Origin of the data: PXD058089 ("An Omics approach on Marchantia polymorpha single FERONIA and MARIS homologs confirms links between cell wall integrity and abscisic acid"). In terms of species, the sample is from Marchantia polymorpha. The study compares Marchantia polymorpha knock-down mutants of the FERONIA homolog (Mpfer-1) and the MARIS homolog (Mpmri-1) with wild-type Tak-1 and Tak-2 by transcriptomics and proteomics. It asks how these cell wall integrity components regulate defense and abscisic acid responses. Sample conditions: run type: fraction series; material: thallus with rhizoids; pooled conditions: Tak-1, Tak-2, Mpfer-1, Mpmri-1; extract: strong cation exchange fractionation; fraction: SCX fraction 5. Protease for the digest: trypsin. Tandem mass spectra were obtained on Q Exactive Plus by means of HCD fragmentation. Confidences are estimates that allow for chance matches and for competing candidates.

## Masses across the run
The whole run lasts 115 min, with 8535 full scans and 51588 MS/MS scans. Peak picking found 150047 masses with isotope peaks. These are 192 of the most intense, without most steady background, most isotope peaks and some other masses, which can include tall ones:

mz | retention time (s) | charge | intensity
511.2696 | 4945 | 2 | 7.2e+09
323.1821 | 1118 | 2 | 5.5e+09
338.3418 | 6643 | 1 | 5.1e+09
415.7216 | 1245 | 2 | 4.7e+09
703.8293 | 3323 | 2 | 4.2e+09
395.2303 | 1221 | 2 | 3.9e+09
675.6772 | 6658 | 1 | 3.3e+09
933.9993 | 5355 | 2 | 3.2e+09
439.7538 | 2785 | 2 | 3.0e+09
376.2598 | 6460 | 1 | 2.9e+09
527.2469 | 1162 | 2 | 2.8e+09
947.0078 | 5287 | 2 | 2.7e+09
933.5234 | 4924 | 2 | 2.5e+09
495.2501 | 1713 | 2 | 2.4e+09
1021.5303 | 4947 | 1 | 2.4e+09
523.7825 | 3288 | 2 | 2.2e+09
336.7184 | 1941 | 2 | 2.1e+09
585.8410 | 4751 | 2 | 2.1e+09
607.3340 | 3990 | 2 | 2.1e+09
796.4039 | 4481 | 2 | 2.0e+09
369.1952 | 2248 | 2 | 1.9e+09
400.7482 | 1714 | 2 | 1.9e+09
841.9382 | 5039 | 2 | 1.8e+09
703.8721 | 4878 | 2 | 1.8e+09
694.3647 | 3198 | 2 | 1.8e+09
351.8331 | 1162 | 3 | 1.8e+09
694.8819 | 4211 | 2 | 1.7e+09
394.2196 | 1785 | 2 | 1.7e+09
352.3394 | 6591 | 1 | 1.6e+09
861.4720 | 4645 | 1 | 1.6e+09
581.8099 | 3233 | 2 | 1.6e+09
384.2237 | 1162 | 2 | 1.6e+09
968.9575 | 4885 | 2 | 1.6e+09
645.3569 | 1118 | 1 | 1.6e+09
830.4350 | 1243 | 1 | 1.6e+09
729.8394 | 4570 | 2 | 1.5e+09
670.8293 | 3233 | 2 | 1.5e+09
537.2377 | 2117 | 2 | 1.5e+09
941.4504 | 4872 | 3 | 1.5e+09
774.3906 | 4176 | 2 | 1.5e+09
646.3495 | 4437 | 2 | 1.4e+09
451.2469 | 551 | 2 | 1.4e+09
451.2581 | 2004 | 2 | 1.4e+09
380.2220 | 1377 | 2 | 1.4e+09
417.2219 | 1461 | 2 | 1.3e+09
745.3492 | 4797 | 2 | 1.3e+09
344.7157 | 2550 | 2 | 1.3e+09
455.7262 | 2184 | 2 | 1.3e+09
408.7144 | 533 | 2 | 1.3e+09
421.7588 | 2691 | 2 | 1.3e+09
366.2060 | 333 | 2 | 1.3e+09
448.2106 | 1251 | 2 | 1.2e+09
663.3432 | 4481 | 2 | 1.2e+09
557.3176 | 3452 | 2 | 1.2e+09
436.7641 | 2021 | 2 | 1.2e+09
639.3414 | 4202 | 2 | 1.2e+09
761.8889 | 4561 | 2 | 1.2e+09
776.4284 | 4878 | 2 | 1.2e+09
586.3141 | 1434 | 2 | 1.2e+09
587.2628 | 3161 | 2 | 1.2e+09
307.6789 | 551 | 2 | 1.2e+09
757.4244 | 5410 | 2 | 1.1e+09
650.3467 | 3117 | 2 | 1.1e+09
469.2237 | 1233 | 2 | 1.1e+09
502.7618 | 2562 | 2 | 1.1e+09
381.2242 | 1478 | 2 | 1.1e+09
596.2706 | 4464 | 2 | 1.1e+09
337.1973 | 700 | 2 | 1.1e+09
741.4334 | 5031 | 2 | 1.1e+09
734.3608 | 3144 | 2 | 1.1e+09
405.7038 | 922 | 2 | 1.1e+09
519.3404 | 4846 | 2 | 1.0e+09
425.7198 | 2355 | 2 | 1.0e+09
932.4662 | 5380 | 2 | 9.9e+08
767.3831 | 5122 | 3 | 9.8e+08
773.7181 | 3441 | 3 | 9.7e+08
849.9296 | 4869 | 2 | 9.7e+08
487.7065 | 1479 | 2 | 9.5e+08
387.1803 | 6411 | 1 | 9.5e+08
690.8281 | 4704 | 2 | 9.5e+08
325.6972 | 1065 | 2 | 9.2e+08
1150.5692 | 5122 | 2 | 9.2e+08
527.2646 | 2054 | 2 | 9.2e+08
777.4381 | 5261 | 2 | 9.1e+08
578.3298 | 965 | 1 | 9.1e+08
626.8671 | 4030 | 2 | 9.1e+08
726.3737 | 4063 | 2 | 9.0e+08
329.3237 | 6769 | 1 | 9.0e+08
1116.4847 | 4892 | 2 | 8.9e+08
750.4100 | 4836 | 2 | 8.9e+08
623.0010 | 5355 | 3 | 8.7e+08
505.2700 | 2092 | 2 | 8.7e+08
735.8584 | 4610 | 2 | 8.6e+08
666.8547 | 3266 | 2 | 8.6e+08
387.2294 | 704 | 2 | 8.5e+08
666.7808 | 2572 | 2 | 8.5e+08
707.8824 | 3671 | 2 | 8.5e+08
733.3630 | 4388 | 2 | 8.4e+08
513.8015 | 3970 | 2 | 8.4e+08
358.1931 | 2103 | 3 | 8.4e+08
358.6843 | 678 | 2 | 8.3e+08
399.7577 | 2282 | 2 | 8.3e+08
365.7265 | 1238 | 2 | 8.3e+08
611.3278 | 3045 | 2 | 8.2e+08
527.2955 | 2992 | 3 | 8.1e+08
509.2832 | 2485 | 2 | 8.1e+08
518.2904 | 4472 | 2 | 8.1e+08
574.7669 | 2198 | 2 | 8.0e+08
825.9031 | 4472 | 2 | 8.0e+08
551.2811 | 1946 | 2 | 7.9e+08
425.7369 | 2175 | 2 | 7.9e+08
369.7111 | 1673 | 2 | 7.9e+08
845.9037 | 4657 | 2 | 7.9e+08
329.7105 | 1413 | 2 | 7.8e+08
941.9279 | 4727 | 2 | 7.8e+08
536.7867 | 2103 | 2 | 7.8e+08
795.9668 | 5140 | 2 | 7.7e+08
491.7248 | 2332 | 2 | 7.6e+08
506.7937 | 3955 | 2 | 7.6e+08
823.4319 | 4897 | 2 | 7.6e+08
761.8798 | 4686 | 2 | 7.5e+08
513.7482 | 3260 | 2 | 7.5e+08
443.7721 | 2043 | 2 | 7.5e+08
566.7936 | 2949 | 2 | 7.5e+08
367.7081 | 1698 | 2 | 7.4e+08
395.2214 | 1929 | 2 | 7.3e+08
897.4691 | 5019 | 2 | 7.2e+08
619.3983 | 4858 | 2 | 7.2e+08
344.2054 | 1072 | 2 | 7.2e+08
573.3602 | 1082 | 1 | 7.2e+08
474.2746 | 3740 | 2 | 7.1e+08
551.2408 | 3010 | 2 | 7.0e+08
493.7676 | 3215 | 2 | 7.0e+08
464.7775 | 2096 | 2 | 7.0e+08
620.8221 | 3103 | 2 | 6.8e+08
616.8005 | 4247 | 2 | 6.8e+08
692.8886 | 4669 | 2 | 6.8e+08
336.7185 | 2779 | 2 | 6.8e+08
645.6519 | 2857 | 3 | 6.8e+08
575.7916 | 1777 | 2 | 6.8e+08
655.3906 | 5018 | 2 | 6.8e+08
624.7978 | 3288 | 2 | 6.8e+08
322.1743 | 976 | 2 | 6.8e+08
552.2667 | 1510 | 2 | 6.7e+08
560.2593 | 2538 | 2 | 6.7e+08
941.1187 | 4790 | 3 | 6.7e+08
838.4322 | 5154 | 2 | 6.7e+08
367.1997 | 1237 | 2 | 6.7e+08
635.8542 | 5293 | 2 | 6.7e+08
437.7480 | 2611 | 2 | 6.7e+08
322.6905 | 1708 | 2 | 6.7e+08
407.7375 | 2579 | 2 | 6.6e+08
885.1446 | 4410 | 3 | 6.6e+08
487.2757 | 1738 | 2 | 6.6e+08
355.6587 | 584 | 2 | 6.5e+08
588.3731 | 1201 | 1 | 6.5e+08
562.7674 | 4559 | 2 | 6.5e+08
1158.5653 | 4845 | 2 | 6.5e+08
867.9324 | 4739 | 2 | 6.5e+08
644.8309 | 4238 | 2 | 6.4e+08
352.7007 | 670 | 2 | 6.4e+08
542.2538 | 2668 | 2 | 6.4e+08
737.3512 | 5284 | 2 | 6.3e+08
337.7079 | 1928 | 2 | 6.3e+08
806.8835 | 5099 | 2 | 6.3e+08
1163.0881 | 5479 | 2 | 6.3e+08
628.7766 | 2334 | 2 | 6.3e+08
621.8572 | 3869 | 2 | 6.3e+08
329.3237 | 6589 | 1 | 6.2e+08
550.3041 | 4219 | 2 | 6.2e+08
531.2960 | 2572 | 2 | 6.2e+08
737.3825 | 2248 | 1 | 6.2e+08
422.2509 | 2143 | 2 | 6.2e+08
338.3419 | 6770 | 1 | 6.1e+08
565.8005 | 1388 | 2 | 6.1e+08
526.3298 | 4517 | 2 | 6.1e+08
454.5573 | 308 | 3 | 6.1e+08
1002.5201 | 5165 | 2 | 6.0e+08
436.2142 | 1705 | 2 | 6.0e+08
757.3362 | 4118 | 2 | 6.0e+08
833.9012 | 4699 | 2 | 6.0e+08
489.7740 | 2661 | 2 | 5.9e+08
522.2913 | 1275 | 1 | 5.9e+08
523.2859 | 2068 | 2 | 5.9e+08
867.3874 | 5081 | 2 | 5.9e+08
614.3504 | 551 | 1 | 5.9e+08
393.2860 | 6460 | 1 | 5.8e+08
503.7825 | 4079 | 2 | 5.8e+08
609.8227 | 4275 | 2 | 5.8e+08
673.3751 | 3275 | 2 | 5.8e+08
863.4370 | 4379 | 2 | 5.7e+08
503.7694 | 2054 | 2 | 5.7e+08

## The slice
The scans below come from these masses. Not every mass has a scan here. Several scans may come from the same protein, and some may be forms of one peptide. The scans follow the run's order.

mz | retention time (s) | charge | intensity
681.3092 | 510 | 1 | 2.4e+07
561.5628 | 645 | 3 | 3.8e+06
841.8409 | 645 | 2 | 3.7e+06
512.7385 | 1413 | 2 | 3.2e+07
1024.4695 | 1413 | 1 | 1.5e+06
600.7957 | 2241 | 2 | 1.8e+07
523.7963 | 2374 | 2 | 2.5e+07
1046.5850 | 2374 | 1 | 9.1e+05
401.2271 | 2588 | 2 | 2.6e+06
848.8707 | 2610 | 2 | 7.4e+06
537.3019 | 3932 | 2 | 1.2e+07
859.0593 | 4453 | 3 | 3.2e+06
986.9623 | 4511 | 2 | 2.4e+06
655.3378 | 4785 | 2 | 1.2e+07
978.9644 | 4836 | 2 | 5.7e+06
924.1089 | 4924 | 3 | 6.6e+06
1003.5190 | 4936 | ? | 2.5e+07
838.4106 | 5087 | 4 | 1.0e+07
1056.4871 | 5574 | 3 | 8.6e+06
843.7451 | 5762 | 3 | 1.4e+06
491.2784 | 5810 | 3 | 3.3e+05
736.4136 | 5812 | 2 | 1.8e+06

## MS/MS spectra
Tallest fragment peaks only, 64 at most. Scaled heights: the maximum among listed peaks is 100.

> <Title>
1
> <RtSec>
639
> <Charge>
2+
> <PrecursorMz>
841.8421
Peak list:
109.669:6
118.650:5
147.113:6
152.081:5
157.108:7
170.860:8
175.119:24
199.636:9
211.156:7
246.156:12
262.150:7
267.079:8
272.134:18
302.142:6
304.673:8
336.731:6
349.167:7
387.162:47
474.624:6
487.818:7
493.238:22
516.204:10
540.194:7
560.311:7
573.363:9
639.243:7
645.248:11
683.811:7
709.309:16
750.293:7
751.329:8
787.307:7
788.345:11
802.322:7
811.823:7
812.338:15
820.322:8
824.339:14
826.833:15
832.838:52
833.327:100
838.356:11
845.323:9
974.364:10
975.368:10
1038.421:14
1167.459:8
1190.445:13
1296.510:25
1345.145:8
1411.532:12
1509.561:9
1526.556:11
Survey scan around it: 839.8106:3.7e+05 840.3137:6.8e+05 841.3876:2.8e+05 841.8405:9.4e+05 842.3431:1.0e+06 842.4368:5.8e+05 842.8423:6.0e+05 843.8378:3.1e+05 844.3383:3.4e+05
Assignment: RDDEEAEESESSGSR, 0.99
Ion assignments: {"833.327": "p-NH3++", "832.838": "p-H2O++", "387.162": "b(3)", "1296.510": "y(12)", "175.119": "y(1)", "493.238": "y(5)", "272.134": "b(2)", "709.309": "y(7)", "1038.421": "y(10)", "1190.445": "b(10)", "1411.532": "y(13)", "645.248": "b(5)", "1526.556": "y(14)", "838.356": "y(8)", "975.368": "b(8) isotope", "516.204": "b(4)", "974.364": "b(8)", "845.323": "b(7)", "1509.561": "y(14)-NH3", "1167.459": "y(11)", "639.243": "b(11)++", "157.108": "y(1)-H2O", "262.150": "y(2)", "302.142": "y(3)-NH3"}

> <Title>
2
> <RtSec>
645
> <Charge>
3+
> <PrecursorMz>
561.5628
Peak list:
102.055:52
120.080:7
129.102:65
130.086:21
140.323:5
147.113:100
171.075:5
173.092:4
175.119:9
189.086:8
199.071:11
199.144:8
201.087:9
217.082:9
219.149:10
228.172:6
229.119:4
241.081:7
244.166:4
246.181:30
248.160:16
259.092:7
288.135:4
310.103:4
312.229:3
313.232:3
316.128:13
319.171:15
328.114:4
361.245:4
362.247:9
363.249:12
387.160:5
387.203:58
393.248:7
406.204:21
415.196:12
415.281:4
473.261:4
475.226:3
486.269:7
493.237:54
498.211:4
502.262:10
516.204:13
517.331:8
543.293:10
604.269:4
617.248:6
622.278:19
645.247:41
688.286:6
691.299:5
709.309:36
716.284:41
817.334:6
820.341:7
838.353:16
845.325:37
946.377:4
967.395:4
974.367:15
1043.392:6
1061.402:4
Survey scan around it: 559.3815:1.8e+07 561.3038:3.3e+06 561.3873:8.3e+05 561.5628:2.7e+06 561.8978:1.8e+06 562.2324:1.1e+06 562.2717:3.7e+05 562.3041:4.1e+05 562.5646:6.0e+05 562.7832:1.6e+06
Same neutral mass as scan 1, at another charge and at about the same time. The peaks in common include that scan's b(4), b(5), b(7), b(8), y(1), y(5), y(7) and y(8).
Assignment: RDDEEAEESESSGSR, 0.99
Ion assignments: {"493.237": "y(5)", "102.055": "imm. E", "716.284": "b(6)", "645.247": "b(5)", "845.325": "b(7)", "709.309": "y(7)", "406.204": "y(4)", "622.278": "y(6)", "838.353": "y(8)", "974.367": "b(8)", "319.171": "y(3)", "516.204": "b(4)", "175.119": "y(1)", "820.341": "y(8)-H2O", "617.248": "a(5)", "817.334": "a(7)", "688.286": "a(6)", "1043.392": "b(9)-H2O", "387.160": "b(3)", "691.299": "y(7)-H2O", "604.269": "y(6)-H2O", "967.395": "y(9)", "1061.402": "b(9)", "946.377": "a(8)", "475.226": "y(5)-H2O"}

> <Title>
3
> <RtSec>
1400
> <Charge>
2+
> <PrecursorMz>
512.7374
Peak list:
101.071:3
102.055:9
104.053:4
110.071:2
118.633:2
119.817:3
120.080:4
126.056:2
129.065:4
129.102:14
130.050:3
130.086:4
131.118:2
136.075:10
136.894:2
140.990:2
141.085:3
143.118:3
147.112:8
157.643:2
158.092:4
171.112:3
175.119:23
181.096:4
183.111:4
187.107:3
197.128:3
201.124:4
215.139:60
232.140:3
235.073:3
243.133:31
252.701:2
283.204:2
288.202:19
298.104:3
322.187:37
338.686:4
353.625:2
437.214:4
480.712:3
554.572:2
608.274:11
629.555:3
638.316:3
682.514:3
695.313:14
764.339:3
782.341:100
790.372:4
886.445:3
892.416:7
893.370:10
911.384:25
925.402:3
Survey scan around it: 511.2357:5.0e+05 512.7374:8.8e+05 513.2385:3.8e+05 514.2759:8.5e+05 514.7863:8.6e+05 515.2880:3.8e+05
Assignment: IESSGNDFR, 0.99
Ion assignments: {"782.341": "y(7)", "215.139": "a(2)", "322.187": "y(2)", "243.133": "b(2)", "911.384": "y(8)", "175.119": "y(1)", "695.313": "y(6)", "608.274": "y(5)", "893.370": "y(8)-H2O", "102.055": "imm. E", "158.092": "y(1)-NH3", "120.080": "imm. F", "437.214": "y(3)"}

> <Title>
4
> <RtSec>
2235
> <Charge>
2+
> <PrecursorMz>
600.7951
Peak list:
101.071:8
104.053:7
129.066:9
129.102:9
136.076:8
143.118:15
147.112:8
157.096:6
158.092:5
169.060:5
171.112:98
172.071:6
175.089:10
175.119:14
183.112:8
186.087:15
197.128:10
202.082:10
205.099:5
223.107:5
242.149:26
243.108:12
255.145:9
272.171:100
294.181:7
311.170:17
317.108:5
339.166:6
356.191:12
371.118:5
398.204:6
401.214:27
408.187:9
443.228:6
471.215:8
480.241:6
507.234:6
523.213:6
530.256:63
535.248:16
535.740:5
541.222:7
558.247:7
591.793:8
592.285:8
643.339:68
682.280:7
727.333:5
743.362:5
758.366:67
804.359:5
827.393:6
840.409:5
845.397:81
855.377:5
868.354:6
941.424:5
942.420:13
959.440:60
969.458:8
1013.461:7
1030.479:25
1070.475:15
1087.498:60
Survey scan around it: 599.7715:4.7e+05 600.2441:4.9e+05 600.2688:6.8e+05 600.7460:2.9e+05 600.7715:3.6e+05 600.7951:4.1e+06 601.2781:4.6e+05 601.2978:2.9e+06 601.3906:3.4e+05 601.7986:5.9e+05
Assignment: LGANSDIEEPR, 0.99
Ion assignments: {"272.171": "y(2)", "171.112": "b(2)", "845.397": "y(7)", "643.339": "y(5)", "758.366": "y(6)", "530.256": "y(4)", "1087.498": "y(10)", "959.440": "y(8)", "401.214": "y(3)", "242.149": "b(3)", "1030.479": "y(9)", "535.248": "y(10)-H2O++", "1070.475": "y(10)-NH3", "143.118": "a(2)", "186.087": "int(AN)", "175.119": "y(1)", "942.420": "y(8)-NH3", "356.191": "b(4)", "243.108": "int(GAN)", "202.082": "int(NS)", "255.145": "y(2)-NH3", "129.066": "int(GA)", "471.215": "y(8)-H2O++", "591.793": "p-H2O++", "101.071": "int(GA-CO)", "592.285": "p-NH3++", "558.247": "b(6)", "541.222": "b(6)-NH3", "443.228": "b(5)", "339.166": "b(4)-NH3", "827.393": "y(7)-H2O", "507.234": "y(9)-NH3++", "158.092": "y(1)-NH3", "535.740": "y(10)-NH3++", "317.108": "int(NSD)", "941.424": "y(8)-H2O"}

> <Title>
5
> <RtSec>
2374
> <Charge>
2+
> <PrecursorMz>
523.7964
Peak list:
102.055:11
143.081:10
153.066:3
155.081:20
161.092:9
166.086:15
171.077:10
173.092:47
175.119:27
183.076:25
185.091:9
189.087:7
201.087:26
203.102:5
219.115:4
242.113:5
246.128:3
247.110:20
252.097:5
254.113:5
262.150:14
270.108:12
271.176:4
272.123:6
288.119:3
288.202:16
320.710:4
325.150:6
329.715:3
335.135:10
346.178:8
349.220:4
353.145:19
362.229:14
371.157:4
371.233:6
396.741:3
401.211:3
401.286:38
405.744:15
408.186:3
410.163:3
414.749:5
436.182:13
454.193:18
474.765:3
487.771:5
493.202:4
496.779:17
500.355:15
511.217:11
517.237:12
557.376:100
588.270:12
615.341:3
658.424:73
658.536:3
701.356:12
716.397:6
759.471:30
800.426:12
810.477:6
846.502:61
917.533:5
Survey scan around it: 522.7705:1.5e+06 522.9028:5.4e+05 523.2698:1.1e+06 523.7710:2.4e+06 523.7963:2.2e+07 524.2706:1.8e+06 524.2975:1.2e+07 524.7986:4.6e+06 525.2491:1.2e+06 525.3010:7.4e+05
Assignment: EASTTGVIIR, 0.99
Ion assignments: {"557.376": "y(5)", "658.424": "y(6)", "846.502": "y(8)", "173.092": "a(2)", "401.286": "y(3)", "759.471": "y(7)", "175.119": "y(1)", "201.087": "b(2)", "183.076": "b(2)-H2O", "288.202": "y(2)", "500.355": "y(4)", "270.108": "b(3)-H2O", "102.055": "a(1)", "171.077": "int(ST-H2O)", "161.092": "int(ST-CO)", "185.091": "int(TT-H2O)", "189.087": "int(ST)", "371.233": "y(7)-H2O++", "414.749": "y(8)-H2O++", "917.533": "y(9)", "203.102": "int(TT)", "271.176": "y(2)-NH3", "320.710": "y(6)-H2O++", "371.157": "b(4)-H2O", "288.119": "b(3)", "329.715": "y(6)++"}

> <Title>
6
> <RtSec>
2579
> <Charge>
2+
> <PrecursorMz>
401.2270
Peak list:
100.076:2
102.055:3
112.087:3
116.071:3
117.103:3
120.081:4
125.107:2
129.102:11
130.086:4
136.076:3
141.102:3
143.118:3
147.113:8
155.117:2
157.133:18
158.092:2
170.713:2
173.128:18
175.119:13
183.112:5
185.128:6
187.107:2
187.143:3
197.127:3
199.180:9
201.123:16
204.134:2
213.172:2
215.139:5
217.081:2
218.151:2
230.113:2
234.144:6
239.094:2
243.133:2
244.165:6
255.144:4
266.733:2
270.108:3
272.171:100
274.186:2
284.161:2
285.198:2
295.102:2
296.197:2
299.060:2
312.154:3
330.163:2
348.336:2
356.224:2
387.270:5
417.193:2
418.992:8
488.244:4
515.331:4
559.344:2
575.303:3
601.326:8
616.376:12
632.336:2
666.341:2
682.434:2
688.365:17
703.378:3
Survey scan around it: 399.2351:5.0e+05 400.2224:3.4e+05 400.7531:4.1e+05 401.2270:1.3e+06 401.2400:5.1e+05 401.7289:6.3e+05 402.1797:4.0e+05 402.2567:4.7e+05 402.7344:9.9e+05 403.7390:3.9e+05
Assignment: LSLTDPR, 0.80
Ion assignments: {"272.171": "y(2)", "173.128": "a(2)", "688.365": "y(6)", "201.123": "b(2)", "175.119": "y(1)", "601.326": "y(5)", "183.112": "b(2)-H2O", "215.139": "int(LT)", "255.144": "y(2)-NH3", "488.244": "y(4)", "197.127": "int(LT-H2O)", "312.154": "int(LTD-H2O)", "112.087": "imm. R-NH3", "187.143": "int(LT-CO)", "158.092": "y(1)-NH3", "217.081": "int(TD)", "296.197": "b(3)-H2O", "330.163": "int(LTD)"}

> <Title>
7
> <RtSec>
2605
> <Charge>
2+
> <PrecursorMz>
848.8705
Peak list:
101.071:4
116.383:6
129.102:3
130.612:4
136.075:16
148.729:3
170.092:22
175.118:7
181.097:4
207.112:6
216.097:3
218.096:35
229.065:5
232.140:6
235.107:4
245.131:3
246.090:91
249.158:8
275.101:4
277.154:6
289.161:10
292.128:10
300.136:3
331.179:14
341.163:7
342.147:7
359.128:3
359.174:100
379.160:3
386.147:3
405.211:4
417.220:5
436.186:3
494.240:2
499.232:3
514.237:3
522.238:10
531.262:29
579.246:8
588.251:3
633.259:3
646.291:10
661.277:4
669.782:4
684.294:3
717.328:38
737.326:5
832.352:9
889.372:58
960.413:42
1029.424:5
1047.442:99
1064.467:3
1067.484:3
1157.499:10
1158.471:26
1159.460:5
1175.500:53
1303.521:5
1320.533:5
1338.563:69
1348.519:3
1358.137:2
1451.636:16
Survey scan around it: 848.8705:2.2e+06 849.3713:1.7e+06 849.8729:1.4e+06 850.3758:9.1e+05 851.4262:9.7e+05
Assignment: NMLYQSAGDADNQGGR, 0.99
Ion assignments: {"359.174": "b(3)", "1047.442": "y(11)", "246.090": "b(2)", "1338.563": "y(13)", "889.372": "y(9)", "1175.500": "y(12)", "960.413": "y(10)", "717.328": "y(7)", "218.096": "a(2)", "531.262": "y(5)", "1158.471": "y(12)-NH3", "136.075": "imm. Y", "1451.636": "y(14)", "331.179": "a(3)", "289.161": "y(3)", "522.238": "b(4)", "292.128": "int(YQ)", "646.291": "y(6)", "1157.499": "y(12)-H2O", "832.352": "y(8)", "579.246": "y(12)-H2O++", "249.158": "int(LY-CO)", "341.163": "b(3)-H2O", "342.147": "b(3)-NH3", "175.118": "y(1)", "232.140": "y(2)", "277.154": "int(LY)", "417.220": "y(4)", "737.326": "b(6)", "1029.424": "y(11)-H2O", "229.065": "b(2)-NH3", "669.782": "y(13)++", "405.211": "int(LYQ)", "661.277": "y(13)-NH3++", "101.071": "imm. Q", "514.237": "y(5)-NH3", "245.131": "int(ML)", "588.251": "y(12)++", "436.186": "y(9)-H2O++", "379.160": "int(YQS)", "216.097": "int(QS)", "494.240": "a(4)"}

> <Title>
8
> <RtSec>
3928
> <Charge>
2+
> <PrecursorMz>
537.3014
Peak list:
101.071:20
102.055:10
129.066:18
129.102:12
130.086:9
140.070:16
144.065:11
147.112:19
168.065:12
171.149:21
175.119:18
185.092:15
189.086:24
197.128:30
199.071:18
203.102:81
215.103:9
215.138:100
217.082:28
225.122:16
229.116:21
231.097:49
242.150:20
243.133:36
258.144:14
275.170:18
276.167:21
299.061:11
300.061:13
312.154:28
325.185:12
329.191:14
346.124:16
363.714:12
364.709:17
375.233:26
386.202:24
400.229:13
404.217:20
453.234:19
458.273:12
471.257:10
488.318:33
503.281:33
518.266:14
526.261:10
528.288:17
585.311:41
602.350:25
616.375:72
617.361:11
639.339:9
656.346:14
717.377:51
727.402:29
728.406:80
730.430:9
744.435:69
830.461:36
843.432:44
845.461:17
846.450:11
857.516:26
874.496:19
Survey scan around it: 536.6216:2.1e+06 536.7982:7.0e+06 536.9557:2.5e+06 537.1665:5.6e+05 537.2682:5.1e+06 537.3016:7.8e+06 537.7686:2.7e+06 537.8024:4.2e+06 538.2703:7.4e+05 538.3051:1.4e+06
Assignment: DTLQQLVTR, 0.99
Ion assignments: {"616.375": "y(5)", "744.435": "y(6)", "488.318": "y(4)", "727.402": "y(6)-NH3", "312.154": "b(3)-H2O", "217.082": "b(2)", "375.233": "y(3)", "857.516": "y(7)", "189.086": "a(2)", "276.167": "y(2)", "101.071": "imm. Q", "175.119": "y(1)", "199.071": "b(2)-H2O", "363.714": "y(6)-H2O++", "471.257": "int(TLQQ)"}
Probably mixed in: EIPGASGVGLAAGGAAPGR (3+, m/z 536.62): b(2) 243.133, y(3) 329.191, y(4) 400.229, y(6) 528.288, y(7) 585.311, y(8) 656.346

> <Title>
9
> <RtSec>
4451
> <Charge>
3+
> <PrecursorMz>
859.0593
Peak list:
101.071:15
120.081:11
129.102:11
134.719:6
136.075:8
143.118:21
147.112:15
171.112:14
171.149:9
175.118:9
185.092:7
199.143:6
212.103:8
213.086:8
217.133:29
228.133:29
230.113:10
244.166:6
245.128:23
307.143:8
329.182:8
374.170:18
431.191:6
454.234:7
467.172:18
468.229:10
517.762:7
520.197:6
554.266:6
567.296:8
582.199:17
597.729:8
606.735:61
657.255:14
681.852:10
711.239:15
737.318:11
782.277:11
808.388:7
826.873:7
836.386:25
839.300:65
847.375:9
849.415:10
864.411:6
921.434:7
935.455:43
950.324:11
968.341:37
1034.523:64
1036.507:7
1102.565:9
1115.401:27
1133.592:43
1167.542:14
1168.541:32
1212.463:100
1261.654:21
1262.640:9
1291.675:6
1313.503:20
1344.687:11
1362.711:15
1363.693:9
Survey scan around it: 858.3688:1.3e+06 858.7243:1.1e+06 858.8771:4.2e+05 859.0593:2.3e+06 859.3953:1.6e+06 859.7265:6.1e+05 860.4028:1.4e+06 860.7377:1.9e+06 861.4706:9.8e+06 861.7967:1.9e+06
Assignment: GIDEQGHVVVVQTPFEGAEDC(cam)C(cam)K with an M+1 precursor, 0.99
Ion assignments: {"1212.463": "y(10)", "839.300": "y(7)", "1034.523": "b(10)", "606.735": "y(10)++", "1133.592": "b(11)", "935.455": "b(9)", "968.341": "y(8)", "217.133": "int(PF-CO)", "228.133": "int(VQ)", "1115.401": "y(9)", "836.386": "b(8)", "245.128": "int(PF)", "1261.654": "b(12)", "143.118": "a(2)", "1313.503": "y(11)", "467.172": "y(3)", "374.170": "int(PFE)", "582.199": "y(4)", "711.239": "y(5)", "101.071": "imm. Q", "147.112": "y(1)", "657.255": "y(11)++", "171.112": "b(2)", "129.102": "y(1)-H2O", "782.277": "y(6)", "737.318": "b(7)", "1344.687": "b(13)-H2O", "120.081": "imm. F", "950.324": "y(8)-H2O", "468.229": "b(9)++", "681.852": "b(13)++", "230.113": "int(QT)", "171.149": "int(VV-CO)", "567.296": "b(11)++", "597.729": "y(10)-H2O++", "307.143": "y(2)", "212.103": "int(QT-H2O)", "329.182": "int(VQT)", "517.762": "b(10)++", "808.388": "a(8)", "199.143": "int(VV)", "431.191": "int(PFEG)"}

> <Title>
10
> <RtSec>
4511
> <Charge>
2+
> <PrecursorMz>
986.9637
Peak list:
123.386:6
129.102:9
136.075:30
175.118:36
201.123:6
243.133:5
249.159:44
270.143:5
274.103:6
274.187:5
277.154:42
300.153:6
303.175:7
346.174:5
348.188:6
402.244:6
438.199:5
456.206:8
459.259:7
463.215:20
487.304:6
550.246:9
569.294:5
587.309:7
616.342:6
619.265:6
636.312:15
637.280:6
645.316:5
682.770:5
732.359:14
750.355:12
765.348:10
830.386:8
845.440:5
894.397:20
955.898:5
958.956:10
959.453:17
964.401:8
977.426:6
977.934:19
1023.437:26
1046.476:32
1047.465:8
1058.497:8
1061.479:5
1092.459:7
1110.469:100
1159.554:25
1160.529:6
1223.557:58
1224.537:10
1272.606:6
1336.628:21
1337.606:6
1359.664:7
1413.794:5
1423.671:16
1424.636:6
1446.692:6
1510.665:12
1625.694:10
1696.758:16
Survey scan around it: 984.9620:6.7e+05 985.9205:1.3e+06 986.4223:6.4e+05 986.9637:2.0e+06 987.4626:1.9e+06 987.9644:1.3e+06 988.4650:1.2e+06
Assignment: YLADSSLLSEEESM(ox)QVR, 0.99
Ion assignments: {"1110.469": "y(9)", "1223.557": "y(10)", "249.159": "a(2)", "277.154": "b(2)", "175.118": "y(1)", "1046.476": "y(9)-CH4SO", "136.075": "imm. Y", "1023.437": "y(8)", "1159.554": "y(10)-CH4SO", "1336.628": "y(11)", "463.215": "b(4)", "894.397": "y(7)", "1696.758": "y(15)", "1423.671": "y(12)", "636.312": "y(5)", "732.359": "b(7)-H2O", "750.355": "b(7)", "765.348": "y(6)", "550.246": "b(5)", "1092.459": "y(9)-H2O", "1359.664": "y(12)-CH4SO", "201.123": "int(SL)", "1337.606": "b(12)", "1424.636": "b(13)", "402.244": "y(3)", "300.153": "int(LAD)", "274.103": "int(ADS)", "348.188": "b(3)", "1446.692": "y(13)-CH4SO", "637.280": "b(6)", "619.265": "b(6)-H2O", "845.440": "b(8)-H2O", "274.187": "y(2)"}

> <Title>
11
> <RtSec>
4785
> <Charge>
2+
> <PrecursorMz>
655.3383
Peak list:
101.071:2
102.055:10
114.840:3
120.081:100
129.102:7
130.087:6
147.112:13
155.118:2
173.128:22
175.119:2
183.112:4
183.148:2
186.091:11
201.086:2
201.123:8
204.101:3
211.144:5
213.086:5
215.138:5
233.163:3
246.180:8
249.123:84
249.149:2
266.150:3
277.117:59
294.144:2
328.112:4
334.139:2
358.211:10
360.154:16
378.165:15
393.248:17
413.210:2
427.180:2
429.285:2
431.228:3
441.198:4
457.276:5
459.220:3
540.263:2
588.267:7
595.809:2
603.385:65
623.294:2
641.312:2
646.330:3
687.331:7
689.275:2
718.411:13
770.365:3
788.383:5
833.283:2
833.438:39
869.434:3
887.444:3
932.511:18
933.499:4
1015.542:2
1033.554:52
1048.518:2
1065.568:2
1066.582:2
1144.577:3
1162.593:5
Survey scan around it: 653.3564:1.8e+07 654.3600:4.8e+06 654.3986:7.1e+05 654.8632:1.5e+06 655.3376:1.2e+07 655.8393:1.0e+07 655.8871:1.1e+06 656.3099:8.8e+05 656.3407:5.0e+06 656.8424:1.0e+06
Assignment: FETVDDPLFVK, 0.99
Ion assignments: {"120.081": "imm. F", "249.123": "a(2)", "603.385": "y(5)", "277.117": "b(2)", "1033.554": "y(9)", "833.438": "y(7)", "173.128": "int(TV-CO)", "932.511": "y(8)", "393.248": "y(3)", "360.154": "b(3)-H2O", "378.165": "b(3)", "718.411": "y(6)", "147.112": "y(1)", "102.055": "imm. E", "358.211": "int(PLF)", "201.123": "int(TV)", "246.180": "y(2)", "129.102": "y(1)-H2O", "130.087": "y(1)-NH3", "1162.593": "y(10)", "213.086": "int(DP)", "211.144": "int(PL)", "183.112": "int(TV-H2O)", "441.198": "int(DDPL)", "328.112": "int(DDP)", "459.220": "b(4)-H2O", "1144.577": "y(10)-H2O", "646.330": "p-H2O++", "183.148": "int(PL-CO)", "427.180": "int(VDDP)", "1015.542": "y(9)-H2O", "689.275": "b(6)-H2O"}

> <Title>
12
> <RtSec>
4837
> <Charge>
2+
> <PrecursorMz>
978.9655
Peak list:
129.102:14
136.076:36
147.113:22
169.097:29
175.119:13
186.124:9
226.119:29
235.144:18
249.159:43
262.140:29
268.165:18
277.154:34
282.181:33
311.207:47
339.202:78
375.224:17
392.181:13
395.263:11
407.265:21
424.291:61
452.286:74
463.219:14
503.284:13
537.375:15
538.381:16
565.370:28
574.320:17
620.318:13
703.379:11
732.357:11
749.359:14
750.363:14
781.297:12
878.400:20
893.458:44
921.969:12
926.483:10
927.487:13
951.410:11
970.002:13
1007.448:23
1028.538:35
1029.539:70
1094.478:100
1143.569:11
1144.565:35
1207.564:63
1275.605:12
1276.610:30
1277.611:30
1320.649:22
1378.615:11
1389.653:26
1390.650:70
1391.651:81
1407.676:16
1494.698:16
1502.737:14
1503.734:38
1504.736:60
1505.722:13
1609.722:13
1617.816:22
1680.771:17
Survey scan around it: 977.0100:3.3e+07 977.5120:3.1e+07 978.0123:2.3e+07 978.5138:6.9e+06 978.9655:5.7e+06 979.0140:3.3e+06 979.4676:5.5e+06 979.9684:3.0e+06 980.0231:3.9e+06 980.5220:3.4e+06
Relative to scan 10, this peptide measures about 16.00 Da lighter. The peaks in common include scan 10's b(2), b(4), b(7) and y(1). Shifted by that mass: that scan's y(5) to 620.318, y(6) to 749.359, y(7) to 878.400, y(8) to 1007.448, y(9) to 1094.478.
Assignment: YLADSSLLSEEESMQVR, 0.99
Ion assignments: {"1094.478": "y(9)", "1391.651": "y(12)-NH3 isotope", "1390.650": "y(12)-NH3", "1207.564": "y(10)", "249.159": "a(2)", "136.076": "imm. Y", "277.154": "b(2)", "1389.653": "y(12)-H2O", "1007.448": "y(8)", "1320.649": "y(11)", "878.400": "y(7)", "1680.771": "y(15)", "1494.698": "y(13)", "1407.676": "y(12)", "463.219": "b(4)", "750.363": "b(7)", "749.359": "y(6)", "175.119": "y(1)", "620.318": "y(5)", "1609.722": "y(14)", "732.357": "b(7)-H2O"}

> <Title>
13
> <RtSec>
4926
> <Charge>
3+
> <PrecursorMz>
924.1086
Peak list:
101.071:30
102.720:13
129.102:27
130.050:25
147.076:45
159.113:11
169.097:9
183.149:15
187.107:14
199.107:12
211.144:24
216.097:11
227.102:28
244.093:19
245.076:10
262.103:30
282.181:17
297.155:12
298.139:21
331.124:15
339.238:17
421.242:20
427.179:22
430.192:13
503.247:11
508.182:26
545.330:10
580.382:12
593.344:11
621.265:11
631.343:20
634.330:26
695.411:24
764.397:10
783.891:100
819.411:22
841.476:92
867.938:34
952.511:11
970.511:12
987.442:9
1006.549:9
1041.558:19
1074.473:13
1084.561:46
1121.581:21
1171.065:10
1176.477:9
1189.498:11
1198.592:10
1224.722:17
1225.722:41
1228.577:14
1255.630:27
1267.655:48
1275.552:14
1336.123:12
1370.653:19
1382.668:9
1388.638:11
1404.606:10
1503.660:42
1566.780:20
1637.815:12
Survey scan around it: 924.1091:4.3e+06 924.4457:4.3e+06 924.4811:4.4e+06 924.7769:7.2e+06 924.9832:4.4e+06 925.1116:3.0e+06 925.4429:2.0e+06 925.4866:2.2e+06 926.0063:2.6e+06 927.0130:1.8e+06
Assignment: VSQDSWDDDKVLDPEAEPLKQLDQ, 0.99
Ion assignments: {"841.476": "y(7)", "1267.655": "y(11)", "147.076": "y(1)", "1503.660": "b(13)", "101.071": "imm. Q", "262.103": "y(2)", "227.102": "int(PE)", "634.330": "y(11)++", "130.050": "y(1)-NH3", "695.411": "int(PLKQLD)", "298.139": "b(3)-NH3", "421.242": "y(7)++", "631.343": "y(5)", "244.093": "y(2)-H2O", "1041.558": "y(9)", "339.238": "int(PLK)", "331.124": "int(SQD)", "1228.577": "y(21)++", "1275.552": "b(11)", "187.107": "b(2)", "430.192": "b(4)", "580.382": "int(PLKQL)", "970.511": "y(8)", "297.155": "b(3)-H2O", "1336.123": "y(23)++", "199.107": "int(PE-CO)", "159.113": "a(2)", "216.097": "int(SQ)", "503.247": "y(4)", "1388.638": "b(12)", "952.511": "y(8)-H2O", "1171.065": "y(20)++", "245.076": "y(2)-NH3", "1382.668": "y(12)", "169.097": "b(2)-H2O", "1176.477": "b(10)"}
Probably mixed in: LPAPVDGNPADEVEGVIR (2+, m/z 924.48): b(2) 211.144, b(3) 282.181, b(8) 764.397, y(10) 1084.561, y(12) 1255.630, y(13) 1370.653, y(15) 1566.780, y(16) 1637.815

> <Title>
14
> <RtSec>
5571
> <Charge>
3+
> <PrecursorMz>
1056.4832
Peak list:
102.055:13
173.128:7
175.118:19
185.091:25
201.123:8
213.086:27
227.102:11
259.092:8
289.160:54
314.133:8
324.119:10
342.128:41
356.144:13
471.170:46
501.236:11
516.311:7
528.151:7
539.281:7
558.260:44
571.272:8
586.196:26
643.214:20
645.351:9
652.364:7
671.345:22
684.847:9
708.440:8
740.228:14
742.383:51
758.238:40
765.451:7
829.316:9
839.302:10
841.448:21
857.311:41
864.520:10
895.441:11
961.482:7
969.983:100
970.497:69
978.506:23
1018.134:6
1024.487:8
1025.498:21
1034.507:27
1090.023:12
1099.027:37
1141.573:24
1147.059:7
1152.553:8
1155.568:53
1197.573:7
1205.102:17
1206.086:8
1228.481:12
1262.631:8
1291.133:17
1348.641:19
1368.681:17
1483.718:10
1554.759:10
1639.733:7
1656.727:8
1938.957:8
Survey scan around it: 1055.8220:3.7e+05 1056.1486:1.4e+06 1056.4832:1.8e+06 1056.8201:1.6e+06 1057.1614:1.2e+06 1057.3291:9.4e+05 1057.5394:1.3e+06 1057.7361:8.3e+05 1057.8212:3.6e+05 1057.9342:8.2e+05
Assignment: DPEEDGDVLEEPSSLADNIYHVALGPDNR with an M+1 precursor, 0.99
Ion assignments: {"969.983": "y(18)++", "289.160": "y(2)", "1155.568": "y(21)++", "742.383": "y(7)", "471.170": "b(4)", "558.260": "y(5)", "857.311": "b(8)", "342.128": "b(3)", "758.238": "b(7)", "1099.027": "y(20)++", "1034.507": "y(19)++", "213.086": "b(2)", "586.196": "b(5)", "185.091": "a(2)", "1141.573": "y(10)", "978.506": "y(9)", "671.345": "y(6)", "1025.498": "y(19)-H2O++", "841.448": "y(8)", "643.214": "b(6)", "1348.641": "y(25)++", "175.118": "y(1)", "1291.133": "y(24)++", "1205.102": "y(22)++", "740.228": "b(7)-H2O", "356.144": "int(PEE)", "102.055": "imm. E", "1090.023": "y(20)-H2O++", "1228.481": "b(11)", "227.102": "int(PE)", "501.236": "y(4)", "1554.759": "y(14)", "324.119": "b(3)-H2O", "839.302": "b(8)-H2O", "1483.718": "y(13)", "684.847": "y(12)++", "829.316": "a(8)", "201.123": "int(SL)", "571.272": "int(PSSLAD)", "314.133": "a(3)", "259.092": "int(EE)", "1938.957": "y(18)", "1147.059": "y(21)-NH3++", "173.128": "int(SL-CO)", "961.482": "y(9)-NH3"}

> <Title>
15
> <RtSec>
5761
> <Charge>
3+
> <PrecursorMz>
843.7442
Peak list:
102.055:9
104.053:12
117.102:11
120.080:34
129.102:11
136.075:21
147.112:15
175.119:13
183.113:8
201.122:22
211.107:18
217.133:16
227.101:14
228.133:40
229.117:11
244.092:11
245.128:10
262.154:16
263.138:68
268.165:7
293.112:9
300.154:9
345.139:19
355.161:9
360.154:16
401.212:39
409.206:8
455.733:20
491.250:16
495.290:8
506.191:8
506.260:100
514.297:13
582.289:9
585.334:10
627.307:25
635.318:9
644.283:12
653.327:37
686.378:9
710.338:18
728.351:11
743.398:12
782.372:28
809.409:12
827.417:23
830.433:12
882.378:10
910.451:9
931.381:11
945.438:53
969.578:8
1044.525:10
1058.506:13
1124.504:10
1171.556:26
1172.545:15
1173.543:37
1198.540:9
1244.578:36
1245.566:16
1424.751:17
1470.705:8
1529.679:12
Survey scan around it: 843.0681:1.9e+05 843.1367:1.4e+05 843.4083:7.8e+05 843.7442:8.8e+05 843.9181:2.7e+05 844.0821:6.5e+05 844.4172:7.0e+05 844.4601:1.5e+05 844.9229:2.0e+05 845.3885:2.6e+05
Assignment: VQAGDGVTVTAGDIADLYEFPFDK with an M+1 precursor, 0.99
Ion assignments: {"506.260": "y(4)", "945.438": "y(7)", "228.133": "b(2)", "1173.543": "y(9)", "653.327": "y(5)", "1244.578": "y(10)", "120.080": "imm. F", "782.372": "y(6)", "1171.556": "b(13)", "627.307": "b(7)", "827.417": "b(9)", "201.122": "int(VT)", "136.075": "imm. Y", "345.139": "int(TAGD)", "211.107": "b(2)-NH3", "710.338": "b(8)-H2O", "360.154": "int(PFD)", "217.133": "int(FP-CO)", "147.112": "y(1)", "1058.506": "y(8)", "809.409": "b(9)-H2O", "129.102": "y(1)-H2O", "229.117": "int(DI)", "244.092": "int(AGD)", "728.351": "b(8)", "245.128": "int(FP)", "102.055": "imm. E", "293.112": "int(YE)", "300.154": "int(DIA)", "910.451": "b(10)-H2O", "635.318": "y(5)-H2O", "1470.705": "b(16)", "409.206": "y(3)", "183.113": "int(VT-H2O)"}

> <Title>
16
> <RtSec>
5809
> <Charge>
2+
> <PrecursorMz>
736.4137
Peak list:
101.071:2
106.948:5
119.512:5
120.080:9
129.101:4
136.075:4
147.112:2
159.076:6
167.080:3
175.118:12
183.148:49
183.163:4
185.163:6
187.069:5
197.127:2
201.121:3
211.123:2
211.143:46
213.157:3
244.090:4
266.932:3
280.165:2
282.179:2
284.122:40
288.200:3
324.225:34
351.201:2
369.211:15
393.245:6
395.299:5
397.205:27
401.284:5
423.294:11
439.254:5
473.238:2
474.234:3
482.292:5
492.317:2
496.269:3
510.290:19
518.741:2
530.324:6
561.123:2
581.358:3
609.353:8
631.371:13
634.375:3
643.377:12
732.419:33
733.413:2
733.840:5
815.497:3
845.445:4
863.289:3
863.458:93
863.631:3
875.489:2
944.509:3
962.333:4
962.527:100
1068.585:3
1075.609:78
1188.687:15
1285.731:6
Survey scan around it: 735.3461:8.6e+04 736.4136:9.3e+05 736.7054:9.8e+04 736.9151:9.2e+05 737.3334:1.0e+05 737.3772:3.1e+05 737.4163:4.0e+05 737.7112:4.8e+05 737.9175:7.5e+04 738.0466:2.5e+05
Assignment: DAPILVMTTEILR, 0.99
Ion assignments: {"962.527": "y(8)", "863.458": "y(7)", "1075.609": "y(9)", "183.148": "int(PI-CO)", "211.143": "int(PI)", "284.122": "b(3)", "324.225": "int(PIL)", "732.419": "y(6)", "397.205": "b(4)", "510.290": "b(5)", "369.211": "a(4)", "1188.687": "y(10)", "631.371": "y(5)", "643.377": "y(11)++", "175.118": "y(1)", "423.294": "int(PILV)", "609.353": "b(6)", "159.076": "a(2)", "185.163": "int(LV-CO)", "530.324": "y(4)", "482.292": "a(5)", "187.069": "b(2)", "401.284": "y(3)", "845.445": "y(7)-H2O", "944.509": "y(8)-H2O", "288.200": "y(2)", "634.375": "y(11)-H2O++", "213.157": "int(LV)", "581.358": "a(6)", "282.179": "int(API)"}

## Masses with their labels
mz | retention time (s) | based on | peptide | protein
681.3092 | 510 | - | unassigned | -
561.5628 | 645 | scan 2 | RDDEEAEESESSGSR | Helicase ATP-binding domain-containing protein (A0A176VRR5)
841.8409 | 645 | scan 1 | RDDEEAEESESSGSR | Helicase ATP-binding domain-containing protein (A0A176VRR5)
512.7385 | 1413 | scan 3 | IESSGNDFR | trans-cinnamate 4-monooxygenase (A0A176W1Z6)
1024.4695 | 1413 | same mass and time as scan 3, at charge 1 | IESSGNDFR | trans-cinnamate 4-monooxygenase (A0A176W1Z6)
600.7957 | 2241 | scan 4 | LGANSDIEEPR | Helicase ATP-binding domain-containing protein (A0A176VRR5)
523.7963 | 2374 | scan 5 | EASTTGVIIR | trans-cinnamate 4-monooxygenase (A0A176W1Z6)
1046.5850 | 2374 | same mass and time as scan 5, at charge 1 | EASTTGVIIR | trans-cinnamate 4-monooxygenase (A0A176W1Z6)
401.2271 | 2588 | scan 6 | LSLTDPR (uncertain) | Helicase ATP-binding domain-containing protein (A0A176VRR5), if the peptide is right
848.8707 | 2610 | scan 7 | NMLYQSAGDADNQGGR | Helicase ATP-binding domain-containing protein (A0A176VRR5)
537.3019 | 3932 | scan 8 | DTLQQLVTR | Helicase ATP-binding domain-containing protein (A0A176VRR5)
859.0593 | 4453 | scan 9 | GIDEQGHVVVVQTPFEGAEDC(cam)C(cam)K with an M+1 precursor | Helicase ATP-binding domain-containing protein (A0A176VRR5)
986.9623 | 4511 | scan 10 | YLADSSLLSEEESM(ox)QVR | Helicase ATP-binding domain-containing protein (A0A176VRR5)
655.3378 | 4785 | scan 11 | FETVDDPLFVK | trans-cinnamate 4-monooxygenase (A0A176W1Z6)
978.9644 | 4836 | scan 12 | YLADSSLLSEEESMQVR | Helicase ATP-binding domain-containing protein (A0A176VRR5)
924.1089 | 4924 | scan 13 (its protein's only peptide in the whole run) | VSQDSWDDDKVLDPEAEPLKQLDQ | Molybdate-anion transporter (A0A176WLR1) (rests on one peptide)
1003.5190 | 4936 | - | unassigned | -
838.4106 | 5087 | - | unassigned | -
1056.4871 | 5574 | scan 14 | DPEEDGDVLEEPSSLADNIYHVALGPDNR with an M+1 precursor | Helicase ATP-binding domain-containing protein (A0A176VRR5)
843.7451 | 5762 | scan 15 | VQAGDGVTVTAGDIADLYEFPFDK with an M+1 precursor | Helicase ATP-binding domain-containing protein (A0A176VRR5)
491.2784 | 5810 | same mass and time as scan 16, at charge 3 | DAPILVMTTEILR | Helicase ATP-binding domain-containing protein (A0A176VRR5)
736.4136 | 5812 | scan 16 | DAPILVMTTEILR | Helicase ATP-binding domain-containing protein (A0A176VRR5)

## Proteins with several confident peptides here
- Scans 1, 2, 4, 7, 8, 9, 10, 12, 14, 15 and 16: 9 peptides of Helicase ATP-binding domain-containing protein (AXG93_4316s1000, A0A176VRR5). These scans cover residues 303-317, 397-420, 501-529, 706-714, 735-751, 853-875, 907-917 and 1063-1091 of its 1433 residues. Scan 6 may belong here too.
- Scans 3, 5 and 11: 3 peptides of trans-cinnamate 4-monooxygenase (AXG93_4278s1090, A0A176W1Z6). These scans cover residues 349-358, 378-388 and 608-616 of its 685 residues.